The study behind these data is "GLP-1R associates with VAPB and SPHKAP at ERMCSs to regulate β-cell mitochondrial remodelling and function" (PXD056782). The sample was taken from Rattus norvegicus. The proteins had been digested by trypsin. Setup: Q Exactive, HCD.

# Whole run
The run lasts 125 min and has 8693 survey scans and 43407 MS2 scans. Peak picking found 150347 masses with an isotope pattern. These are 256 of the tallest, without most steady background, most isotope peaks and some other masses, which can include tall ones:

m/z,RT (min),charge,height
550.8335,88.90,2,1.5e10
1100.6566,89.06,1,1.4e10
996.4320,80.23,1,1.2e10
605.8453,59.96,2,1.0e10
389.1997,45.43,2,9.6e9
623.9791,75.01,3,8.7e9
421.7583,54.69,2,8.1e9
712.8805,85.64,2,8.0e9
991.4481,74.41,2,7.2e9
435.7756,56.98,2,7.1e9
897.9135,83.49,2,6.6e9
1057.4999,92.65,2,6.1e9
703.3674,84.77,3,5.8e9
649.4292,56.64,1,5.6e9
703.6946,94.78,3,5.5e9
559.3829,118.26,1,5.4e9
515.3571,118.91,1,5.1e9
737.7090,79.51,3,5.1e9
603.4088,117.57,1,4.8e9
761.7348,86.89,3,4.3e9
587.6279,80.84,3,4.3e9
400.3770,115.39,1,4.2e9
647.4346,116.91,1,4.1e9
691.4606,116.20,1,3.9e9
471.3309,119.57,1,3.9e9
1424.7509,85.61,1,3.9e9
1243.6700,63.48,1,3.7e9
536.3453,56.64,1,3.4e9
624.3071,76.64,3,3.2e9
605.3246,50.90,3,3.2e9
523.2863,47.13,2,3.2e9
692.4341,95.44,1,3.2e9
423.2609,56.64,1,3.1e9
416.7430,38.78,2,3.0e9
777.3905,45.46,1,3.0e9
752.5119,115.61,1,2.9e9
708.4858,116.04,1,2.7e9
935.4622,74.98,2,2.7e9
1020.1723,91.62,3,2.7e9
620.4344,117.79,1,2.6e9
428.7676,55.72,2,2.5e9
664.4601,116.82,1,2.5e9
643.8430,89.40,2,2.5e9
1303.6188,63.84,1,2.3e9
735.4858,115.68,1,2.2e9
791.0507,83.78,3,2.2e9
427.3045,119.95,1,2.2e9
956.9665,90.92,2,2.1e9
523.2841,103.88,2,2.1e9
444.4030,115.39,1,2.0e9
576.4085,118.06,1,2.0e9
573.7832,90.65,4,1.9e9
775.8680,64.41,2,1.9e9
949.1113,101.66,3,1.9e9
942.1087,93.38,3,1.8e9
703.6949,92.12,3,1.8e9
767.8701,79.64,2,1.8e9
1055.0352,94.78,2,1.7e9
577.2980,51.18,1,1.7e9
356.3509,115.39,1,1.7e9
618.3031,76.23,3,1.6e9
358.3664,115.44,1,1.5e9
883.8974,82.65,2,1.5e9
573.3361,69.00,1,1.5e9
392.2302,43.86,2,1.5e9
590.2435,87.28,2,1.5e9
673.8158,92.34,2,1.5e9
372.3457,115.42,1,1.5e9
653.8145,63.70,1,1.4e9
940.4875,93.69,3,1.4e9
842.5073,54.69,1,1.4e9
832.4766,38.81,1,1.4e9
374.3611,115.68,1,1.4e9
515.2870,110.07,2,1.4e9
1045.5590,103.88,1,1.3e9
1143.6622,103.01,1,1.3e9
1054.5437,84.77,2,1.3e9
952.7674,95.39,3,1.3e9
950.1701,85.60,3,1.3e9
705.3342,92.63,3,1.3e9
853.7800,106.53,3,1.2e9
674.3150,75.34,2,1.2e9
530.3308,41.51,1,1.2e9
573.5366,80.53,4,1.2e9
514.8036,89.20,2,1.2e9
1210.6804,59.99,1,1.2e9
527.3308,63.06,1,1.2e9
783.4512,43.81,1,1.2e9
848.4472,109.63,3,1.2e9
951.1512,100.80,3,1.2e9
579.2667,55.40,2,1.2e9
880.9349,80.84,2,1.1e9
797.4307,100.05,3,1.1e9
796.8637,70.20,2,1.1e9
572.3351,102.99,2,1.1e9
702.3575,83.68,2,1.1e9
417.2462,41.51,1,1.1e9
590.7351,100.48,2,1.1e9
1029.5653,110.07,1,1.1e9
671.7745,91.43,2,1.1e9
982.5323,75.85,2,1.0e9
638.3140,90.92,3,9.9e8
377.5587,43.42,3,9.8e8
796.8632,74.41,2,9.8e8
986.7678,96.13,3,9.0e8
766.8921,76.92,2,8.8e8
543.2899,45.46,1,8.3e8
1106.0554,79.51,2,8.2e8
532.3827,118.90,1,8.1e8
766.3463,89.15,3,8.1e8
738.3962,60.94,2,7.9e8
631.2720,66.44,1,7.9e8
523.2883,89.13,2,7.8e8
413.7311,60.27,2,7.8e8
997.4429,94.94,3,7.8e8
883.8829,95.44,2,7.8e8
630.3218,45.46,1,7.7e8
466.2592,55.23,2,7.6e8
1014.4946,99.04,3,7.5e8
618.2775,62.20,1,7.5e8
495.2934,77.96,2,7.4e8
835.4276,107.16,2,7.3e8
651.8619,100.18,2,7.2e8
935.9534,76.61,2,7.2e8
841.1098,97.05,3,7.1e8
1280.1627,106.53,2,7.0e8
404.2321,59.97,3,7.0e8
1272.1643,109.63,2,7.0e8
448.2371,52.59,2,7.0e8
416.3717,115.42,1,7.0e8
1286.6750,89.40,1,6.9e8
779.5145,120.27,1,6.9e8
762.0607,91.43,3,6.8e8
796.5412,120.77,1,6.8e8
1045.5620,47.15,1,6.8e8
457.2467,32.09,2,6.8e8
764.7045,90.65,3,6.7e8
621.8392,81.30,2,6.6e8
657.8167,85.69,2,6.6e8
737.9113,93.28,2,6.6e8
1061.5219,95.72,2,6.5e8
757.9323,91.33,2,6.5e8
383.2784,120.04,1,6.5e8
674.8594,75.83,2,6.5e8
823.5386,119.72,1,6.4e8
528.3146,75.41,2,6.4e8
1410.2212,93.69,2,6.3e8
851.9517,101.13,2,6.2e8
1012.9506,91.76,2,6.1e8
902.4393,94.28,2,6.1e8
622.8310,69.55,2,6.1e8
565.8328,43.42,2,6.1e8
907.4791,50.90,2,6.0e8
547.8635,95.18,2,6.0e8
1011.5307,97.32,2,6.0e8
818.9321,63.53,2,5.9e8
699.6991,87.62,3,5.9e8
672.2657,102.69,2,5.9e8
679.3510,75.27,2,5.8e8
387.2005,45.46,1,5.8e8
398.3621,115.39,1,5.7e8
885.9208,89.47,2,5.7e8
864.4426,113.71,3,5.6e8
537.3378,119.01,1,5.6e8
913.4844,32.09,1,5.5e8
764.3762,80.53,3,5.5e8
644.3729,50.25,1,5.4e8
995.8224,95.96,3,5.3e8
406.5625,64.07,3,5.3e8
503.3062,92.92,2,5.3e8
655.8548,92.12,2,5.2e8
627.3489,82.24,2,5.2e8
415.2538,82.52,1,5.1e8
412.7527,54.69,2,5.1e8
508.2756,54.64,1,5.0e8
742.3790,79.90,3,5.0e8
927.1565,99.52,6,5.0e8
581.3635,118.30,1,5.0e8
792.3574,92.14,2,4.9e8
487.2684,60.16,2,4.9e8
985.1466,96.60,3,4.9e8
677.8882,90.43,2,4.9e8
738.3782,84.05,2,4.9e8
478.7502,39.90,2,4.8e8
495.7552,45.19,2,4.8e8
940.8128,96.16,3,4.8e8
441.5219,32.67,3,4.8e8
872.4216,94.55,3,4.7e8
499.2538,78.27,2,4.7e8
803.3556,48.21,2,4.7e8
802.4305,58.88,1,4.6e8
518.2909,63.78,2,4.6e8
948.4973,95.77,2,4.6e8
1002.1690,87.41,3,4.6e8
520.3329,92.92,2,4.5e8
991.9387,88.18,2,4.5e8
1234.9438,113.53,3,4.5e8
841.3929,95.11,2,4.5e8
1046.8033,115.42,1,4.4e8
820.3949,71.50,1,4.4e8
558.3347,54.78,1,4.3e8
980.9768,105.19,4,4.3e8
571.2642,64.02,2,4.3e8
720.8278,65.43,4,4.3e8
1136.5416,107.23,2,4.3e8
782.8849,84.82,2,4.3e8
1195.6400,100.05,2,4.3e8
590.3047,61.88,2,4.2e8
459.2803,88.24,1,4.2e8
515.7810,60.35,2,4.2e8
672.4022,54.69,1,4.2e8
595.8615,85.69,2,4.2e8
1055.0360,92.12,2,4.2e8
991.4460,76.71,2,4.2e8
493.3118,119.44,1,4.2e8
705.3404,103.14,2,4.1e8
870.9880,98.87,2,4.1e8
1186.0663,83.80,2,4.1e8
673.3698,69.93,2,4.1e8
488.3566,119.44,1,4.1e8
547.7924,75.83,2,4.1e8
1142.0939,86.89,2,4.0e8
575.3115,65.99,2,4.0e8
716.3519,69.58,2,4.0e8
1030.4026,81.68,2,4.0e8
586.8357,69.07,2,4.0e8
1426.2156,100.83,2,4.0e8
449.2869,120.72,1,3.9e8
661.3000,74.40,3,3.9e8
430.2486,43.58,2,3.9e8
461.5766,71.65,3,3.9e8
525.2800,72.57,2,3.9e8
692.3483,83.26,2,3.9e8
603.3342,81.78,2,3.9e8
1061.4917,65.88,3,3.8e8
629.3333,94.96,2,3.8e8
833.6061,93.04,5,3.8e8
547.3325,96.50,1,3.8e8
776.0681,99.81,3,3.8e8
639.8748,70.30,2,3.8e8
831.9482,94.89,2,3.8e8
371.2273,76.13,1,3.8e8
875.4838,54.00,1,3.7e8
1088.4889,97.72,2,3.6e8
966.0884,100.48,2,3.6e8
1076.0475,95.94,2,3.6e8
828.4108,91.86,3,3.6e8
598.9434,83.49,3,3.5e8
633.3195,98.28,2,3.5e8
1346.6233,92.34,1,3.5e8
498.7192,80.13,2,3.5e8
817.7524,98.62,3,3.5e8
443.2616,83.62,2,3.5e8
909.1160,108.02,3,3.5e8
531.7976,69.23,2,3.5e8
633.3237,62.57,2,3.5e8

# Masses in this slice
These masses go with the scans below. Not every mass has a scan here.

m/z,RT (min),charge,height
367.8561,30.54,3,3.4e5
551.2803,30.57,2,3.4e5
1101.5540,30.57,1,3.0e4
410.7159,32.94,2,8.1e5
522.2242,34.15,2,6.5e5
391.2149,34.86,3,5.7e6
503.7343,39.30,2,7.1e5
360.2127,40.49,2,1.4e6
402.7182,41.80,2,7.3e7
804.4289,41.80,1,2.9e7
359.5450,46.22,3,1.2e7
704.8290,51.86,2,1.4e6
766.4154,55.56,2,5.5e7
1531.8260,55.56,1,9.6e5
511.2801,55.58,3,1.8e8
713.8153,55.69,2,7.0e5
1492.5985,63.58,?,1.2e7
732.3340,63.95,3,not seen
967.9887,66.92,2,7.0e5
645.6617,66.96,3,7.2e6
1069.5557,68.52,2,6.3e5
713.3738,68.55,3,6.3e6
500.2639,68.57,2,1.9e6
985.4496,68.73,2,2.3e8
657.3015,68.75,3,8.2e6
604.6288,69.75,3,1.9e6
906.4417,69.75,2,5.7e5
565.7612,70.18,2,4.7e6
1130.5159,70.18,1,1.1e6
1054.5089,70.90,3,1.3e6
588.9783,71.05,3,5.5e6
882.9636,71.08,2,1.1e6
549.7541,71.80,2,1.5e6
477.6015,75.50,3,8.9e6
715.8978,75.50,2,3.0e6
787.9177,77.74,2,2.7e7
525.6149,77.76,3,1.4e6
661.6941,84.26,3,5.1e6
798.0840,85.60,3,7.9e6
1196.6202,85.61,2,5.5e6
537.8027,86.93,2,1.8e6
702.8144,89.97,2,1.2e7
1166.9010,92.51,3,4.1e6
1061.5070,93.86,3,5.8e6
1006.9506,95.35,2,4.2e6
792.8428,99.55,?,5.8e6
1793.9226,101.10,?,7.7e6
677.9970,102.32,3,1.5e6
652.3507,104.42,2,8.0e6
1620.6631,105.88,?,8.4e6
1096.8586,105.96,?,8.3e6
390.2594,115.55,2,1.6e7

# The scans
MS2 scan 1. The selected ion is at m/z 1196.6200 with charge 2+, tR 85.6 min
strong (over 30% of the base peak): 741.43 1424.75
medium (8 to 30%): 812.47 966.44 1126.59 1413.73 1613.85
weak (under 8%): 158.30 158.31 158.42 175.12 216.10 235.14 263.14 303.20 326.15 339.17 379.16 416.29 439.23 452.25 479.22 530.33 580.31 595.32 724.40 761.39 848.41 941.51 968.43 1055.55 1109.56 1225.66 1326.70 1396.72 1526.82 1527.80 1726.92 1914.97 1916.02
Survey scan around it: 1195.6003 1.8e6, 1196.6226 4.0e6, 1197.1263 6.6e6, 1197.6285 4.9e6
Explained peaks: 216.10: int. SQ, 235.14: a2, 263.14: b2, 303.20: y3, 326.15: int. PNN, 379.16: int. YSQ, 416.29: y4, 439.23: int. PNNL, 530.33: y5, 595.32: int. PNNLGV, 724.40: y7-17, 741.43: y7, 761.39: b7-18, 812.47: y8, 848.41: b8-18, 941.51: y9, 1055.55: y10, 1109.56: y11-17, 1126.59: y11, 1225.66: y12, 1326.70: y13, 1413.73: y14, 1526.82: y15, 1613.85: y16, 1726.92: y17
Top candidate: VYSQSTLSLSTVANEAPNNLGVK - 0.99

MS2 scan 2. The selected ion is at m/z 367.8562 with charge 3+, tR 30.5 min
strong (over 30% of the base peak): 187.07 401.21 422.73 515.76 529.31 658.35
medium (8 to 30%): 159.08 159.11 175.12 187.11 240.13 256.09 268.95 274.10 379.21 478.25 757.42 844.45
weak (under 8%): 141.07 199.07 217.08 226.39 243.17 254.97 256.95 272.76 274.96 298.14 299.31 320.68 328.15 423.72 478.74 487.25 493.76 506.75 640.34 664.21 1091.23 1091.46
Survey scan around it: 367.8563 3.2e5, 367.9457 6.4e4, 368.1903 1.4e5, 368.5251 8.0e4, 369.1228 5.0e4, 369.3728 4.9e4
Explained peaks: 159.08: int. GE-28, 159.11: int. SV-28, 175.12: y1, 187.07: int. GE, 187.11: int. SV, 199.07: int. ES-18, 217.08: int. ES, 256.09: int. GES-18, 274.10: int. GES, 320.68: y5-18^2, 379.21: y6^2, 401.21: y3, 422.73: y7^2, 478.25: y8-18^2, 487.25: y8^2, 506.75: y9-18^2, 515.76: y9^2, 529.31: y4, 640.34: y5-18, 658.35: y5, 757.42: y6, 844.45: y7
Top candidate: AGESVEKPER - 0.99

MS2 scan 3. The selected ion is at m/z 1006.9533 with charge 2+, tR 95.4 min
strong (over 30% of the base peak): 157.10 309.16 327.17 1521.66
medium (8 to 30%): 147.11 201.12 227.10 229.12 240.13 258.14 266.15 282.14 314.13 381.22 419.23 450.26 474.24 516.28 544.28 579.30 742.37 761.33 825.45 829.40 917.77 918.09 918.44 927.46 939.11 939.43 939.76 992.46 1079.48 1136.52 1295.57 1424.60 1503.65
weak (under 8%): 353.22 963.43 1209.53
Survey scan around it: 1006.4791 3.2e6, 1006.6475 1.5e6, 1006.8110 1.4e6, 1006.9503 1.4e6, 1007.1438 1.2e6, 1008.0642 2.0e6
Explained peaks: 147.11: y1, 157.10: b1, 227.10: int. PE, 240.13: b2-18, 258.14: b2, 314.13: int. PES, 327.17: b3-18, 450.26: y4, 474.24: b4-18, 579.30: y5, 742.37: y6, 761.33: y13^2, 829.40: y7, 992.46: y8, 1079.48: y9, 1295.57: y11, 1424.60: y12, 1503.65: y13-18, 1521.66: y13
Top candidate: [Carbamyl]-ITSFPESESYSYETTTK - 0.90

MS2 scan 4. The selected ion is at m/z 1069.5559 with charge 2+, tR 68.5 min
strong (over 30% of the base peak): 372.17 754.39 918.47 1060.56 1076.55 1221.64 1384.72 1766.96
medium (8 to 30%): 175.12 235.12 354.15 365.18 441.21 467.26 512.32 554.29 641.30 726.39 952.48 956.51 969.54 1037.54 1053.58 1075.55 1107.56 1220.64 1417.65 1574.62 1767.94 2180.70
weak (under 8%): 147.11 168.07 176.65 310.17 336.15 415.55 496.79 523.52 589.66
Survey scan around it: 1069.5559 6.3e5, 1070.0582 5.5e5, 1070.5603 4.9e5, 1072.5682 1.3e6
Explained peaks: 147.11: y1, 235.12: int. HP, 354.15: b3-18, 365.18: y3, 372.17: b3, 441.21: int. PSQQ, 467.26: int. LPQQ, 554.29: b10^2, 641.30: b6, 726.39: a7, 754.39: b7, 918.47: y8, 1060.56: precursor-18^2, 1107.56: b10, 1220.64: b11, 1384.72: y12, 1766.96: y16
Top candidate: FSHPTALPQQIPSQQLMSK - 0.90

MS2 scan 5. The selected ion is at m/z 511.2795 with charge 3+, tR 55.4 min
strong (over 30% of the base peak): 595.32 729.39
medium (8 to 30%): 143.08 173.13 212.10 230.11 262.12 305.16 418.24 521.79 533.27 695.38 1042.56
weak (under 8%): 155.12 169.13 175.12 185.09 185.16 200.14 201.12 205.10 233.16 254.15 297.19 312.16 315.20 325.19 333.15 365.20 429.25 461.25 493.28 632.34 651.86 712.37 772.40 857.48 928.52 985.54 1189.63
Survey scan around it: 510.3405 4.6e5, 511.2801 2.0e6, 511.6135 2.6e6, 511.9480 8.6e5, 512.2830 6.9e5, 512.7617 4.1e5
Explained peaks: 143.08: b2, 173.13: int. SI-28, 175.12: y1, 200.14: int. AK, 201.12: int. SI, 205.10: int. FG, 212.10: b3-18, 230.11: b3, 262.12: int. FGG, 297.19: int. AKP, 312.16: int. PVD, 325.19: b4-18, 333.15: int. FGGA, 365.20: y7^2, 418.24: y4, 429.25: y8^2, 493.28: y10^2, 521.79: y11^2, 533.27: y5, 595.32: y12^2, 632.34: y6, 651.86: y13^2, 695.38: y14^2, 712.37: y7-17, 729.39: y7, 857.48: y8, 928.52: y9, 985.54: y10, 1042.56: y11, 1189.63: y12
Top candidate: AASIFGGAKPVDTAAR - 0.99

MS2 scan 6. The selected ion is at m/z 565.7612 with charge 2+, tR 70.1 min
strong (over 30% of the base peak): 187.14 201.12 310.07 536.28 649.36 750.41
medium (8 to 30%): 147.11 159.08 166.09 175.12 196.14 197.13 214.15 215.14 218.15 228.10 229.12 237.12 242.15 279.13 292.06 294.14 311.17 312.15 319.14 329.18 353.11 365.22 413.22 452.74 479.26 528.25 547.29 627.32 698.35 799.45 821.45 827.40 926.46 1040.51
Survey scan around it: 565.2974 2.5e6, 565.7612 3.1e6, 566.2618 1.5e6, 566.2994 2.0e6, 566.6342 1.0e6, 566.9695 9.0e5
Explained peaks: 147.11: y1, 187.14: int. TL-28, 197.13: int. TL-18, 201.12: y2-17, 215.14: int. TL, 218.15: y2, 292.06: b3-18, 310.07: b3, 319.14: int. GNF, 365.22: y3, 452.74: y9-18^2, 479.26: y4, 528.25: y10-18^2, 536.28: y5, 649.36: y6, 750.41: y7, 821.45: y8
Top candidate: GC[Trioxidation]TATLGNFAK - 0.85 / anything else - 0.15

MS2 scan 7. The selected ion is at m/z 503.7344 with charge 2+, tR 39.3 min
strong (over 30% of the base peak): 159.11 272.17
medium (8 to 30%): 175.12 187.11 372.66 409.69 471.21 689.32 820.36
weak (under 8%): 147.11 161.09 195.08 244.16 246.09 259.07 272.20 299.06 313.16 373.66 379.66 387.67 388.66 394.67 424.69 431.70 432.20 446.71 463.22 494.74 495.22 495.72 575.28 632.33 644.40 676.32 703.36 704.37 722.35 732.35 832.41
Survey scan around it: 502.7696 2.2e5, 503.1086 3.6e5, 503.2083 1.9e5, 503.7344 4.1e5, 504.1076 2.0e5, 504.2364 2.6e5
Explained peaks: 159.11: a2, 175.12: y1, 187.11: b2, 246.09: int. MN, 272.17: y2, 495.22: precursor-17^2, 575.28: y5, 689.32: y6, 820.36: y7
Top candidate: SVMNTSDPR - 0.99

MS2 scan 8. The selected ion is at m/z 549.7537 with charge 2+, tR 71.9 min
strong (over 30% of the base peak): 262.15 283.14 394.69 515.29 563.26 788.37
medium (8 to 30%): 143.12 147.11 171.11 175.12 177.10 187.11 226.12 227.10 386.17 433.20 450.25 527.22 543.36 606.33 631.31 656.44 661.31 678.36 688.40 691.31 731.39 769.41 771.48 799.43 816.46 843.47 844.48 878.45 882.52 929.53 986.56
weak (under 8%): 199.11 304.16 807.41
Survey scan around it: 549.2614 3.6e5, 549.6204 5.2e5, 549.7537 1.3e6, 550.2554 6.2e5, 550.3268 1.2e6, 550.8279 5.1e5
Explained peaks: 175.12: y1, 226.12: int. PQ, 262.15: y2, 283.14: a2, 386.17: y6-17^2, 394.69: y6^2, 527.22: int. PQWD, 563.26: y4, 691.31: y5, 788.37: y6
Top candidate: YFPQWDSR - 0.99

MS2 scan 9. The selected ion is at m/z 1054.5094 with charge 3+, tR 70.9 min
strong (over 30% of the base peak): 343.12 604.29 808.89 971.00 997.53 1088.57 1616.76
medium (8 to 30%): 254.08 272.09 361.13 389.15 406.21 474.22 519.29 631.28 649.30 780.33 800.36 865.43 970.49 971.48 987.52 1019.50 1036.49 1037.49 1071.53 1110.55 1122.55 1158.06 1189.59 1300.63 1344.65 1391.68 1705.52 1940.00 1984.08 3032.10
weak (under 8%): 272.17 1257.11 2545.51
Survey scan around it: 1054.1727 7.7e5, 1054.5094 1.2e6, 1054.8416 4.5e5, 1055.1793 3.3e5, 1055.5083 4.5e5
Explained peaks: 272.09: b3-18, 272.17: y2, 343.12: b4-18, 361.13: b4, 474.22: b5, 808.89: y16^2, 865.43: y17^2, 970.49: y19^2, 971.00: y19^2+i, 1189.59: y11, 1257.11: y25^2, 1300.63: y26^2, 1391.68: y28-18^2, 1616.76: y16
Top candidate: DSSALSSAQASSEPLLPEGSGPSSSQMATKPR as its M+1 isotope - 0.90

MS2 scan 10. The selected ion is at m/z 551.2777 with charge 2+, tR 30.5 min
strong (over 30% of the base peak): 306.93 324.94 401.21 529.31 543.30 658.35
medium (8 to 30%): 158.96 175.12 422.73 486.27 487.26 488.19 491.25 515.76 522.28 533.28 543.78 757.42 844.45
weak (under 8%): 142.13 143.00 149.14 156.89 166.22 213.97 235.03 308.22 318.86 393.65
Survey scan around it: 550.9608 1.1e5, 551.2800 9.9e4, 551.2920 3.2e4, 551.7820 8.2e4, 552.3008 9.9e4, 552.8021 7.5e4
Same neutral mass as scan 2, in a different charge state and at about the same time. Shared peaks include that scan's y1, y3, y4, y5, y6, y7, y7^2 and y9^2.
Explained peaks: 175.12: y1, 401.21: y3, 422.73: y7^2, 515.76: y9^2, 529.31: y4, 658.35: y5, 757.42: y6, 844.45: y7
Top candidate: AGESVEKPER - 0.90

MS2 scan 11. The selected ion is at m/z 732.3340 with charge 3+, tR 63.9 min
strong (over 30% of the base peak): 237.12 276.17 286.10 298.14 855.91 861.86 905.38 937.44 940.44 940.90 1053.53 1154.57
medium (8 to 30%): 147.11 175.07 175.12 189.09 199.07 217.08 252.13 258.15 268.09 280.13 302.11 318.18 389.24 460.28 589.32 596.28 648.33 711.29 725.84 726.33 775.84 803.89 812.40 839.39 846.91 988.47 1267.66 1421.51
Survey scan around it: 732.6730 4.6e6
Explained peaks: 175.12: y1, 276.17: y2, 648.33: y5, 725.84: y12^2, 940.44: y16^2, 988.47: y8-17
Top candidate: QGEDNSITQDTEDLEKDTR as its M+1 isotope - 0.85 / anything else - 0.15

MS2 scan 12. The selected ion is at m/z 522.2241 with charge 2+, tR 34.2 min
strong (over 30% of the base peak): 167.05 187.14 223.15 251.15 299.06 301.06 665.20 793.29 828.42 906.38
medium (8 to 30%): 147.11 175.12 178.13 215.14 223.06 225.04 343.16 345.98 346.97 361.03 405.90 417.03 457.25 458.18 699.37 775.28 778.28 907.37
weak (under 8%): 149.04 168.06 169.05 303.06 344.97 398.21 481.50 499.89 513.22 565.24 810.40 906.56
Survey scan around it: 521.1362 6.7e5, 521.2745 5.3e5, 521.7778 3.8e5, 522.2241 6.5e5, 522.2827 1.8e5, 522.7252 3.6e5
Explained peaks: 147.11: y1, 223.15: a2, 251.15: b2, 458.18: y4, 513.22: precursor-18^2, 775.28: y7-18, 793.29: y7, 906.38: y8
Top candidate: HIGYDDSSK plus a sodium ion in place of a proton (+21.982 Da), site not determined - 0.90

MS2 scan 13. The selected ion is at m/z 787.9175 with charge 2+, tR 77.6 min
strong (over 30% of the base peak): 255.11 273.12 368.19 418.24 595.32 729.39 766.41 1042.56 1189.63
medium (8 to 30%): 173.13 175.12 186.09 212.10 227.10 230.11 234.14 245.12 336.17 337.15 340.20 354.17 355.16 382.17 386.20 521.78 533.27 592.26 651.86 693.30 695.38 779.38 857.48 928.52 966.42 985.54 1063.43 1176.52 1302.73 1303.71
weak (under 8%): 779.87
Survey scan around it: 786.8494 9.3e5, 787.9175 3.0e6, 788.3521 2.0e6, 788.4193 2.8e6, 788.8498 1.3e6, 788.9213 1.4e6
Compared with scan 5, this peptide measures about 43.00 Da heavier. Recurring here: scan 5's y7, y8, y9, y10, y12, y12^2, y13^2 and y14^2. Shifted by that mass: that scan's b2 to 186.09, b3 to 273.12.
Explained peaks: 175.12: y1, 186.09: b2, 245.12: a3, 255.11: b3-18, 273.12: b3, 368.19: b4-18, 386.20: b4, 418.24: y4, 521.78: b11^2, 533.27: b5, 595.32: y12^2, 651.86: y13^2, 695.38: y14^2, 729.39: y7, 857.48: y8, 928.52: y9, 985.54: y10, 1042.56: b11, 1189.63: y12, 1302.73: y13
Top candidate: [Carbamyl]-AASIFGGAKPVDTAAR - 0.85 / anything else - 0.15

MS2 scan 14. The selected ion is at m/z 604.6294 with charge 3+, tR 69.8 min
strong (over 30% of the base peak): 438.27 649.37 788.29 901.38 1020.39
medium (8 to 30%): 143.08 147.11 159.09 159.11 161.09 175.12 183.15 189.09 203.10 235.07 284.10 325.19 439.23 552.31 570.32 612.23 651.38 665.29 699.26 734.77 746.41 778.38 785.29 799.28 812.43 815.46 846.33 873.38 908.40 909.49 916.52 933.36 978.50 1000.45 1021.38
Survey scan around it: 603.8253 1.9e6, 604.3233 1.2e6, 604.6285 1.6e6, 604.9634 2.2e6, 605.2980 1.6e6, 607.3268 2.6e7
Explained peaks: 175.12: y1, 325.19: y5^2, 439.23: y3, 552.31: y4, 649.37: y5, 788.29: b7, 812.43: y6, 873.38: a8, 901.38: b8, 1000.45: b9
Top candidate: SNGNHYDIVYPITYR - 0.99

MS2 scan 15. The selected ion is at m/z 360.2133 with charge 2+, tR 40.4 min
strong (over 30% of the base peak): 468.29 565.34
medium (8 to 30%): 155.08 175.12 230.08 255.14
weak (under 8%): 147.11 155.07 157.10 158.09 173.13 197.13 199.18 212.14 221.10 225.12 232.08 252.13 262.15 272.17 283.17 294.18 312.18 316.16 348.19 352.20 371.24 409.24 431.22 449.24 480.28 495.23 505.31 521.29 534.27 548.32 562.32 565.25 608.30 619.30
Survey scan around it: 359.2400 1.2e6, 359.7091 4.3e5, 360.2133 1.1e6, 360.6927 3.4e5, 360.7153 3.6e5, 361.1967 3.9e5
Explained peaks: 155.08: b2, 158.09: y1-17, 175.12: y1, 197.13: int. PV, 252.13: b3, 255.14: y2-17, 272.17: y2, 283.17: y5^2, 294.18: int. PPV, 371.24: y3, 468.29: y4, 548.32: y5-17, 565.34: y5
Top candidate: GPPPVPR - 0.98

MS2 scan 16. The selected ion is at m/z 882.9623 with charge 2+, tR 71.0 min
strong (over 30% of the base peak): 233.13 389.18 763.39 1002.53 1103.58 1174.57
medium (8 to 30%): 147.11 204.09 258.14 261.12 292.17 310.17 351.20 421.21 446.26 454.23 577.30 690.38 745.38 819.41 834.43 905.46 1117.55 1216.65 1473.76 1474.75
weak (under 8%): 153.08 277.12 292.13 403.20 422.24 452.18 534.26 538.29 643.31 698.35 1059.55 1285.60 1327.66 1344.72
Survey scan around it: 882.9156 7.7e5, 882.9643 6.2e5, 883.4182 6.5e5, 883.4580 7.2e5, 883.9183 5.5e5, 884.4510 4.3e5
Explained peaks: 147.11: y1, 258.14: y2-18, 292.17: b2, 403.20: b3-18, 421.21: b3, 446.26: y4, 577.30: y5, 690.38: y6, 745.38: b13^2, 763.39: b6, 905.46: y8, 1002.53: y9, 1103.58: y10, 1216.65: y11, 1344.72: y12, 1473.76: y13, 1474.75: y13+i
Top candidate: YKEQLTPSQLMGLEK - 0.99

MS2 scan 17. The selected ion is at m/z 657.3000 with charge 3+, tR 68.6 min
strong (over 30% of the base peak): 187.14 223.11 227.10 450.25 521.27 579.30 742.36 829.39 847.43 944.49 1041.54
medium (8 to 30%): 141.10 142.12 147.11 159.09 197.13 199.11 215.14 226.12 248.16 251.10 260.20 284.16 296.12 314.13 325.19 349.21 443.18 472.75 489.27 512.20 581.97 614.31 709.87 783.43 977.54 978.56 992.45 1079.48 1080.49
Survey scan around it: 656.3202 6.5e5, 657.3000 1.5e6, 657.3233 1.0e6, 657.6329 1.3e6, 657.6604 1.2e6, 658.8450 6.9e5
Relative to scan 3, the neutral mass is about 43.01 Da lighter. The peaks in common include scan 3's y1, y4, y5, y6, y7, y8 and y9.
Explained peaks: 147.11: y1, 187.14: a2, 197.13: b2-18, 215.14: b2, 248.16: y2, 284.16: b3-18, 296.12: int. PES-18, 314.13: int. PES, 349.21: y3, 443.18: int. PESE, 450.25: y4, 579.30: y5, 742.36: y6, 829.39: y7, 992.45: y8, 1079.48: y9, 1080.49: y9+i
Top candidate: ITSFPESESYSYETTTK - 0.99

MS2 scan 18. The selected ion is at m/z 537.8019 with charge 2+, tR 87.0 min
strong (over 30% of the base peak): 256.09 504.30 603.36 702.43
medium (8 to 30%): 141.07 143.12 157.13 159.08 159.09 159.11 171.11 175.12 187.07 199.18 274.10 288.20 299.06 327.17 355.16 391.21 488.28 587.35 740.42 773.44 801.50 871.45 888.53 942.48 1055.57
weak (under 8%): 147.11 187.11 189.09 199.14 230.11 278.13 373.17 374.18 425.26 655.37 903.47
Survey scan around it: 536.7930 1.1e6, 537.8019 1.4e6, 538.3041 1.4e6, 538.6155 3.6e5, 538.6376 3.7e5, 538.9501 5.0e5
Explained peaks: 159.08: a2, 159.11: int. SV-28, 175.12: y1, 187.07: b2, 187.11: int. SV, 199.14: int. VV, 256.09: b3-18, 274.10: b3, 278.13: y2, 355.16: b4-18, 373.17: b4, 374.18: y3-17, 391.21: y3, 504.30: y4, 603.36: y5, 702.43: y6, 801.50: y7, 888.53: y8
Top candidate: ADSVVVLLCR - 0.99

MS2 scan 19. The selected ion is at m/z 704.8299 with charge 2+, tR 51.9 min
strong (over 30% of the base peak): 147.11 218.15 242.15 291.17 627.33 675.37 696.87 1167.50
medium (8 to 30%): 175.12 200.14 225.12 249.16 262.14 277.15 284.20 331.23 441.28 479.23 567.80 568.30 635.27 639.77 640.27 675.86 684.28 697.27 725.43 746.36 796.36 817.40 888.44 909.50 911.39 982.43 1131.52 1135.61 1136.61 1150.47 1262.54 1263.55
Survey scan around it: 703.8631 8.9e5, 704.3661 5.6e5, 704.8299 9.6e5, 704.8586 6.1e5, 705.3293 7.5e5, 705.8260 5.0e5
Explained peaks: 147.11: y1, 225.12: b2-17, 242.15: b2, 262.14: y2, 635.27: b6, 639.77: y12-17^2, 911.39: y8, 982.43: y9, 1150.47: y11-17, 1167.50: y11, 1262.54: b12, 1263.55: b12+i
Top candidate: LQNAADVPANMDK and a sodium ion in place of a proton (+21.982 Da), position not fixed by the fragments - 0.90

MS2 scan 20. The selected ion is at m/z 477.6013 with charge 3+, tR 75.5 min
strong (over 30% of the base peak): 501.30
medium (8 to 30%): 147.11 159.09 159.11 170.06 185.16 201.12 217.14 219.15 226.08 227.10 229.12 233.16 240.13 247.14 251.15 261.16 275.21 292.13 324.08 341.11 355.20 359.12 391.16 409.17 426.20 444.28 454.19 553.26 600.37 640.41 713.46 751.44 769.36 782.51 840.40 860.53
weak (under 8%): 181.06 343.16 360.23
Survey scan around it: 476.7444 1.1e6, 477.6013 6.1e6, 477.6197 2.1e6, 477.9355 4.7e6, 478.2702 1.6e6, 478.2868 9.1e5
Explained peaks: 147.11: y1, 201.12: int. DL-28, 219.15: int. VF-28, 226.08: b2-18, 227.10: int. PE, 229.12: int. DL, 233.16: int. FL-28, 247.14: int. VF, 251.15: y4^2, 261.16: int. FL, 275.21: y2, 341.11: b3-18, 343.16: int. NDL, 355.20: int. PEK, 359.12: b3, 360.23: int. LVF, 454.19: b4-18, 501.30: y4, 553.26: b5-18, 600.37: y5, 713.46: y6, 860.53: y7
Top candidate: ENDLVFLVPEKK - 0.99

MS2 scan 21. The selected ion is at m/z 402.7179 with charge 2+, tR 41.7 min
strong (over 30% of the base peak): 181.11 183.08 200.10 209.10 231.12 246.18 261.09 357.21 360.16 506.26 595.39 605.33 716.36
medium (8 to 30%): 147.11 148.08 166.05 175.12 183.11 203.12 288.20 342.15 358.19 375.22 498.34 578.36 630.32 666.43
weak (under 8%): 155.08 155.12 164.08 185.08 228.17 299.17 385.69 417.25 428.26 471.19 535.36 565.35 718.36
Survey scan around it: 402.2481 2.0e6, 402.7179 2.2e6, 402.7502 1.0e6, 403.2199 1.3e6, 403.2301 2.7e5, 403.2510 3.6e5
Explained peaks: 147.11: y1, 183.08: b2-17, 200.10: b2, 203.12: int. VM-28, 228.17: y2-18, 231.12: int. VM, 246.18: y2, 261.09: int. ME, 299.17: b3, 342.15: int. VME-18, 357.21: y3-18, 358.19: y3-17, 360.16: int. VME, 375.22: y3, 506.26: y4, 605.33: y5, 716.36: y6-17
Top candidate: AQVMEVK - 0.99

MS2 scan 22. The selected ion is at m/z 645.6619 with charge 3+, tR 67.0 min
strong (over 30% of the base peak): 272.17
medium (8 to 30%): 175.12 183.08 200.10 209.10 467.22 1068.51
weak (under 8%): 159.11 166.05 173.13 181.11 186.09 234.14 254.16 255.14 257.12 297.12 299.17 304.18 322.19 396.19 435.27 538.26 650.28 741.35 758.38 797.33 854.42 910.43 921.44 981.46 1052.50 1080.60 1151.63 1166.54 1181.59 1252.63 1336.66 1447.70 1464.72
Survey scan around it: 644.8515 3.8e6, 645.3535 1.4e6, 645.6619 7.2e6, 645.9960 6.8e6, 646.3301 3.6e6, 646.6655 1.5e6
Explained peaks: 175.12: y1, 183.08: b2-17, 186.09: int. QG, 200.10: b2, 254.16: y2-18, 255.14: y2-17, 257.12: int. QQ, 272.17: y2, 299.17: int. QGL, 741.35: y6-17, 758.38: y6, 921.44: y7, 1068.51: y8, 1181.59: y9, 1252.63: y10
Top candidate: AQQGLNAALFYENKDPR - 0.99

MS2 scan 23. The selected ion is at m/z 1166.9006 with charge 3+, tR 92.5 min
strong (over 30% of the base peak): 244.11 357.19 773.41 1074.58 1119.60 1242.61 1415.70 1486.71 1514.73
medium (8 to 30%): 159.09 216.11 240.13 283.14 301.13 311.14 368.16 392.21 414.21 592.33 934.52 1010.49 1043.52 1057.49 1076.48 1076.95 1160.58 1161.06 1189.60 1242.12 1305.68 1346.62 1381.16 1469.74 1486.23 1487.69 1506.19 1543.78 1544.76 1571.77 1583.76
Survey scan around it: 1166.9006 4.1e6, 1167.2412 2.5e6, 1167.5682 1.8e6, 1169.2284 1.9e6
Explained peaks: 159.09: imm. W, 216.11: a2, 244.11: b2, 357.19: b3, 773.41: y7, 1043.52: y19^2, 1074.58: y10, 1160.58: y21^2, 1189.60: y11, 1242.12: y22^2, 1381.16: y24^2, 1415.70: y13, 1486.71: y26^2, 1506.19: b27^2, 1543.78: y14, 1571.77: y28^2
Top candidate: GWLLGPNN[Deamidated]YYSFASQQQKPEDSTIPSTELAR - 0.40 / GWLLGPN[Deamidated]NYYSFASQQQKPEDSTIPSTELAR - 0.15 / GWLLGPNNYYSFASQ[Deamidated]QQKPEDSTIPSTELAR - 0.05 / GWLLGPNNYYSFASQQ[Deamidated]QKPEDSTIPSTELAR - 0.05 / anything else - 0.35

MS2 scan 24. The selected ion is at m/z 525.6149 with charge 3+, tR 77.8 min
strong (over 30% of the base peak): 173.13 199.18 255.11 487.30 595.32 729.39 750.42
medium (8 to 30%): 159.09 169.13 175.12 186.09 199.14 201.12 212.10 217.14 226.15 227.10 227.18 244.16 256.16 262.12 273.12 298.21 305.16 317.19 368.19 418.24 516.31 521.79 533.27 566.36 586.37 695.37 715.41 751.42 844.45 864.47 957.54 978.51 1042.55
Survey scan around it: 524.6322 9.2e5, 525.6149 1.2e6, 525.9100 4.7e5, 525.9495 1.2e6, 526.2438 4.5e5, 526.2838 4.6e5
Same neutral mass as scan 13, in a different charge state and at about the same time. The peaks in common include scan 13's b5, b11, b11^2, y1, y4, y7, y12^2 and y14^2.
Explained peaks: 173.13: int. SI-28, 175.12: y1, 186.09: b2, 201.12: int. SI, 226.15: int. KP, 255.11: b3-18, 262.12: int. FGG, 273.12: b3, 317.19: y3, 368.19: b4-18, 418.24: y4, 521.79: b11^2, 533.27: b5, 595.32: y12^2, 695.37: y14^2, 729.39: y7, 1042.55: b11
Top candidate: [Carbamyl]-AASIFGGAKPVDTAAR - 0.85 / anything else - 0.15

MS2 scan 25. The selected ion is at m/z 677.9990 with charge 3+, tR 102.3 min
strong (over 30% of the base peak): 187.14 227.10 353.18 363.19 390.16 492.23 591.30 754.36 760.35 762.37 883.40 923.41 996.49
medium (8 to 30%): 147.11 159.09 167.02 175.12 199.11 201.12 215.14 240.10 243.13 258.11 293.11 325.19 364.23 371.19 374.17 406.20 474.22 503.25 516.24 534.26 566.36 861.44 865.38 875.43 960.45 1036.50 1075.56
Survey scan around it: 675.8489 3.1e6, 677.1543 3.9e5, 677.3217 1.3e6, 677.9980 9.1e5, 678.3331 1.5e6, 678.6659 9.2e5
Explained peaks: 147.11: y1, 199.11: int. PE-28, 215.14: int. IE-28, 227.10: int. PE, 240.10: b2-18, 243.13: int. IE, 258.11: b2, 293.11: int. EY, 353.18: b3-18, 363.19: y3, 371.19: b3, 390.16: int. YPE, 406.20: int. EYL, 474.22: y4-18, 492.23: y4, 503.25: int. IYPE, 516.24: b4-18, 534.26: b4, 591.30: y5, 754.36: y6, 760.35: b6, 865.38: y7-18, 883.40: y7, 923.41: b7, 996.49: y8, 1036.50: b8
Top candidate: EQIYPEYLIEYVESEK - 0.99

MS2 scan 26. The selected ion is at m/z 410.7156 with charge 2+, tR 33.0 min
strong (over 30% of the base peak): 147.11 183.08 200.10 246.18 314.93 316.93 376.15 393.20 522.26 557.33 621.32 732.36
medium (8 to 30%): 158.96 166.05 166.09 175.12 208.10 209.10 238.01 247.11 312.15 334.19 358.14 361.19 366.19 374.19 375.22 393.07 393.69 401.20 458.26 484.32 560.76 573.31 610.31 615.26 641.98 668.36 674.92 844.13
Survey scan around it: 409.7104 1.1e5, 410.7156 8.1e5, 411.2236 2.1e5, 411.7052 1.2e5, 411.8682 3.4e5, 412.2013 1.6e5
Compared with scan 21, the neutral mass is about 16.00 Da heavier. Shared peaks include that scan's b2, y1, y2 and y3. Shifted by that mass: scan 21's y4 to 522.26, y5 to 621.32.
Explained peaks: 147.11: y1, 183.08: b2-17, 200.10: b2, 246.18: y2, 247.11: int. VM[Oxidation], 358.14: int. VM[Oxidation]E-18, 366.19: y6-18^2, 375.22: y3, 376.15: int. VM[Oxidation]E, 458.26: y4-64, 522.26: y4, 557.33: y5-64, 610.31: b6-64, 621.32: y5, 732.36: y6-17
Top candidate: AQVM[Oxidation]EVK - 0.99

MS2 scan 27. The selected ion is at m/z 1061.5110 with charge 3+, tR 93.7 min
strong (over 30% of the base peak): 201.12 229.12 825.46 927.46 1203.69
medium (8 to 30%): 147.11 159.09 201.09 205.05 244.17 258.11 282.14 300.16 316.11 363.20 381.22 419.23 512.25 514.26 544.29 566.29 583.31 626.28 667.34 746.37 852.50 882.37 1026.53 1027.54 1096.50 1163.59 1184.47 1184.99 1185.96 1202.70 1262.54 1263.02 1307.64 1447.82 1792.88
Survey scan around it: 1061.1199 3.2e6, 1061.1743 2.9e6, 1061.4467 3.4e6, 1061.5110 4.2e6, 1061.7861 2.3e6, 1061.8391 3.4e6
Explained peaks: 147.11: y1, 201.12: b2, 282.14: int. VEA-18, 300.16: int. VEA, 316.11: int. AED, 419.23: y5, 566.29: y6, 667.34: y7, 927.46: y9
Top candidate: ISRVEAEDVGVYYCAN[Deamidated]LQELPYTFGGGTK as its M+2 isotope - 0.45 / ISRVEAEDVGVYYCANLQ[Deamidated]ELPYTFGGGTK as its M+2 isotope - 0.10 / anything else - 0.45

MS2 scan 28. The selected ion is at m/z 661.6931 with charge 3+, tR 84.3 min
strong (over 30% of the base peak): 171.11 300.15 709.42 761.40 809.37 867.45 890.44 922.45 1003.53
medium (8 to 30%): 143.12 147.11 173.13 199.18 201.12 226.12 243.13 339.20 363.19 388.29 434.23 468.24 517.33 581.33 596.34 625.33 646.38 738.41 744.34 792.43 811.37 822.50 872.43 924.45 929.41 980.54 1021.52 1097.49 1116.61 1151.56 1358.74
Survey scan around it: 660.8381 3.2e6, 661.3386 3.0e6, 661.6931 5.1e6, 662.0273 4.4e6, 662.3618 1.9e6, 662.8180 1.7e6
Explained peaks: 147.11: y1, 226.12: int. PQ, 243.13: int. LE, 339.20: int. PQL, 388.29: y3, 434.23: b7^2, 517.33: y4, 581.33: int. PQLEL, 625.33: b5, 646.38: y5, 738.41: b6, 761.40: y6, 792.43: y13^2, 867.45: b7, 872.43: y7-18, 890.44: y7, 980.54: b8, 1003.53: y8, 1116.61: y9, 1358.74: y11
Top candidate: [Carbamyl]-DIKPQLELIEDEEKLK - 0.85 / anything else - 0.15

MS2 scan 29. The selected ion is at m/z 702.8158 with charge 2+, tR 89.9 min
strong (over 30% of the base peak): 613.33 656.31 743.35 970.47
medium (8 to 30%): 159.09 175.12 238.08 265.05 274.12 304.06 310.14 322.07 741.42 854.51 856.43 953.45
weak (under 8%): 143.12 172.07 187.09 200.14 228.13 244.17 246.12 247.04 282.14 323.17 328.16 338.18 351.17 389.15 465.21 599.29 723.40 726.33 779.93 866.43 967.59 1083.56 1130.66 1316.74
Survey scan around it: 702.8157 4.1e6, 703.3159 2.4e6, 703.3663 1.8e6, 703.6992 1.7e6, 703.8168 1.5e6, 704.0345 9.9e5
Explained peaks: 172.07: int. GN, 175.12: y1, 200.14: int. IN-28, 228.13: int. IN, 247.04: b2-18, 265.05: b2, 304.06: b3-18, 322.07: b3, 338.18: y2, 599.29: y4, 656.31: y5, 726.33: y6-17, 743.35: y6, 856.43: y7, 953.45: y8-17, 970.47: y8, 1083.56: y9
Top candidate: C[Dioxidation]EGINISGNFYR - 0.90

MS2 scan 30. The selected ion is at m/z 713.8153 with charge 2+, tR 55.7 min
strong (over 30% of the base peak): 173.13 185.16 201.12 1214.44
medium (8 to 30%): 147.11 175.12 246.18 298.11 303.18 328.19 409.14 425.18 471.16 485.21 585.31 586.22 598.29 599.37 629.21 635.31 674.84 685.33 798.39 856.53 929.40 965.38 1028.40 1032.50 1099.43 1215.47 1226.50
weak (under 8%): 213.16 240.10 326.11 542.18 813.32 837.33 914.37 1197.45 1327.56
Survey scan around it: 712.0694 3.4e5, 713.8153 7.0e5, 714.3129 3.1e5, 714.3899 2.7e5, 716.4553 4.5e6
Explained peaks: 175.12: y1, 185.16: a2, 213.16: b2, 303.18: y2, 328.19: b3, 813.32: y6, 914.37: y7, 1028.40: y8, 1197.45: y10-17, 1327.56: y11
Top candidate: VLDANTCDYEQR - 0.99

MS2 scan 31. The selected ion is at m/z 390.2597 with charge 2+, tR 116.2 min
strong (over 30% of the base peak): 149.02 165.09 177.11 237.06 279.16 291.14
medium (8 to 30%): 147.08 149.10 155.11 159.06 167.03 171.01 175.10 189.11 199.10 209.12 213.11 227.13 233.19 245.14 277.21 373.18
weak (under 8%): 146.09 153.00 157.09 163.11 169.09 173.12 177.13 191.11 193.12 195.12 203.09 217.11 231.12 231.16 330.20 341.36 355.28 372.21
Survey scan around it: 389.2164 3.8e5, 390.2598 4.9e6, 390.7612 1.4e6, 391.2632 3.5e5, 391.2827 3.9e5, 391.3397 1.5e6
Explained peaks: none made
Top candidate: not identified

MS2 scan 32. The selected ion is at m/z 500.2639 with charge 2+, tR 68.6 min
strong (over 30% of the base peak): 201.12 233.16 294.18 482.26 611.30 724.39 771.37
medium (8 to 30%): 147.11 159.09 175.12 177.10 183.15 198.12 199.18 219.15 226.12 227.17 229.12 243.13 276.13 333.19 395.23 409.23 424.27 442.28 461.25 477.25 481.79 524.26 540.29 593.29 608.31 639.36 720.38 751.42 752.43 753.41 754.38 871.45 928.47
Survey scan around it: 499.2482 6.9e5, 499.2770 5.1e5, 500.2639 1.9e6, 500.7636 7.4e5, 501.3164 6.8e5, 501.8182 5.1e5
Explained peaks: 147.11: y1, 243.13: int. IE, 276.13: b3, 294.18: y2, 395.23: y3, 482.26: y4, 593.29: y5-18, 611.30: y5, 724.39: y6, 871.45: y7, 928.47: y8
Top candidate: AGFIESTFK - 0.90

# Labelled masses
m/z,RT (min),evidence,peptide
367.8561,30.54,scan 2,AGESVEKPER
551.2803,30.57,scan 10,AGESVEKPER
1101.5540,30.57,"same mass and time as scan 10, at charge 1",AGESVEKPER
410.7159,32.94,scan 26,AQVM[Oxidation]EVK
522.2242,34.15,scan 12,"HIGYDDSSK plus a sodium ion in place of a proton (+21.982 Da), site not determined"
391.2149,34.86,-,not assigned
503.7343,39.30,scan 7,SVMNTSDPR
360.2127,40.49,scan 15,GPPPVPR
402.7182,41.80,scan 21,AQVMEVK
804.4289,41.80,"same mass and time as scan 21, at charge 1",AQVMEVK
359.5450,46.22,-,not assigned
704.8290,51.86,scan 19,"LQNAADVPANMDK, carrying a sodium ion in place of a proton (+21.982 Da) at an undetermined site"
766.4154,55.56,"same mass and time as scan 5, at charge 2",AASIFGGAKPVDTAAR
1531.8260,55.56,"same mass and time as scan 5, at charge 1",AASIFGGAKPVDTAAR
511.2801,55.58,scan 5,AASIFGGAKPVDTAAR
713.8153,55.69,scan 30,VLDANTCDYEQR
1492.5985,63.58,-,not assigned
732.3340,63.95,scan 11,QGEDNSITQDTEDLEKDTR as its M+1 isotope
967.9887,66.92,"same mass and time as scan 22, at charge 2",AQQGLNAALFYENKDPR
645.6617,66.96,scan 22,AQQGLNAALFYENKDPR
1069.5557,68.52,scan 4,FSHPTALPQQIPSQQLMSK
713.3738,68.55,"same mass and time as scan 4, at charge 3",FSHPTALPQQIPSQQLMSK
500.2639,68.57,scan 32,AGFIESTFK
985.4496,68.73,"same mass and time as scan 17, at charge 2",ITSFPESESYSYETTTK
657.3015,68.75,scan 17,ITSFPESESYSYETTTK
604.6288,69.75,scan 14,SNGNHYDIVYPITYR
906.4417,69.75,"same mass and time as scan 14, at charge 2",SNGNHYDIVYPITYR
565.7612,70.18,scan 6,GC[Trioxidation]TATLGNFAK
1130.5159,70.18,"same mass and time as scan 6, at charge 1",GC[Trioxidation]TATLGNFAK
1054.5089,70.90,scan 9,DSSALSSAQASSEPLLPEGSGPSSSQMATKPR as its M+1 isotope
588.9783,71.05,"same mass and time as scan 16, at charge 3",YKEQLTPSQLMGLEK
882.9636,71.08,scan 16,YKEQLTPSQLMGLEK
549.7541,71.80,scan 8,YFPQWDSR
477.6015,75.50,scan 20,ENDLVFLVPEKK
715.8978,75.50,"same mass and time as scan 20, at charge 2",ENDLVFLVPEKK
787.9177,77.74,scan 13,[Carbamyl]-AASIFGGAKPVDTAAR
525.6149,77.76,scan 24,[Carbamyl]-AASIFGGAKPVDTAAR
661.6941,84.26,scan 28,[Carbamyl]-DIKPQLELIEDEEKLK
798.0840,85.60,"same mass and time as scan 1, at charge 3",VYSQSTLSLSTVANEAPNNLGVK
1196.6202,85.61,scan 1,VYSQSTLSLSTVANEAPNNLGVK
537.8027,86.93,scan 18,ADSVVVLLCR
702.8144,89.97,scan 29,C[Dioxidation]EGINISGNFYR
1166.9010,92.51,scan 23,GWLLGPNN[Deamidated]YYSFASQQQKPEDSTIPSTELAR (only a guess)
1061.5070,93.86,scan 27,ISRVEAEDVGVYYCAN[Deamidated]LQELPYTFGGGTK as its M+2 isotope (only a guess)
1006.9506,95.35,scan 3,[Carbamyl]-ITSFPESESYSYETTTK
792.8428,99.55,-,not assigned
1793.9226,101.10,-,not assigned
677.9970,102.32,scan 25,EQIYPEYLIEYVESEK
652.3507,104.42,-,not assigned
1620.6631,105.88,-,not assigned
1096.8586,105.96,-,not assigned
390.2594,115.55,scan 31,not assigned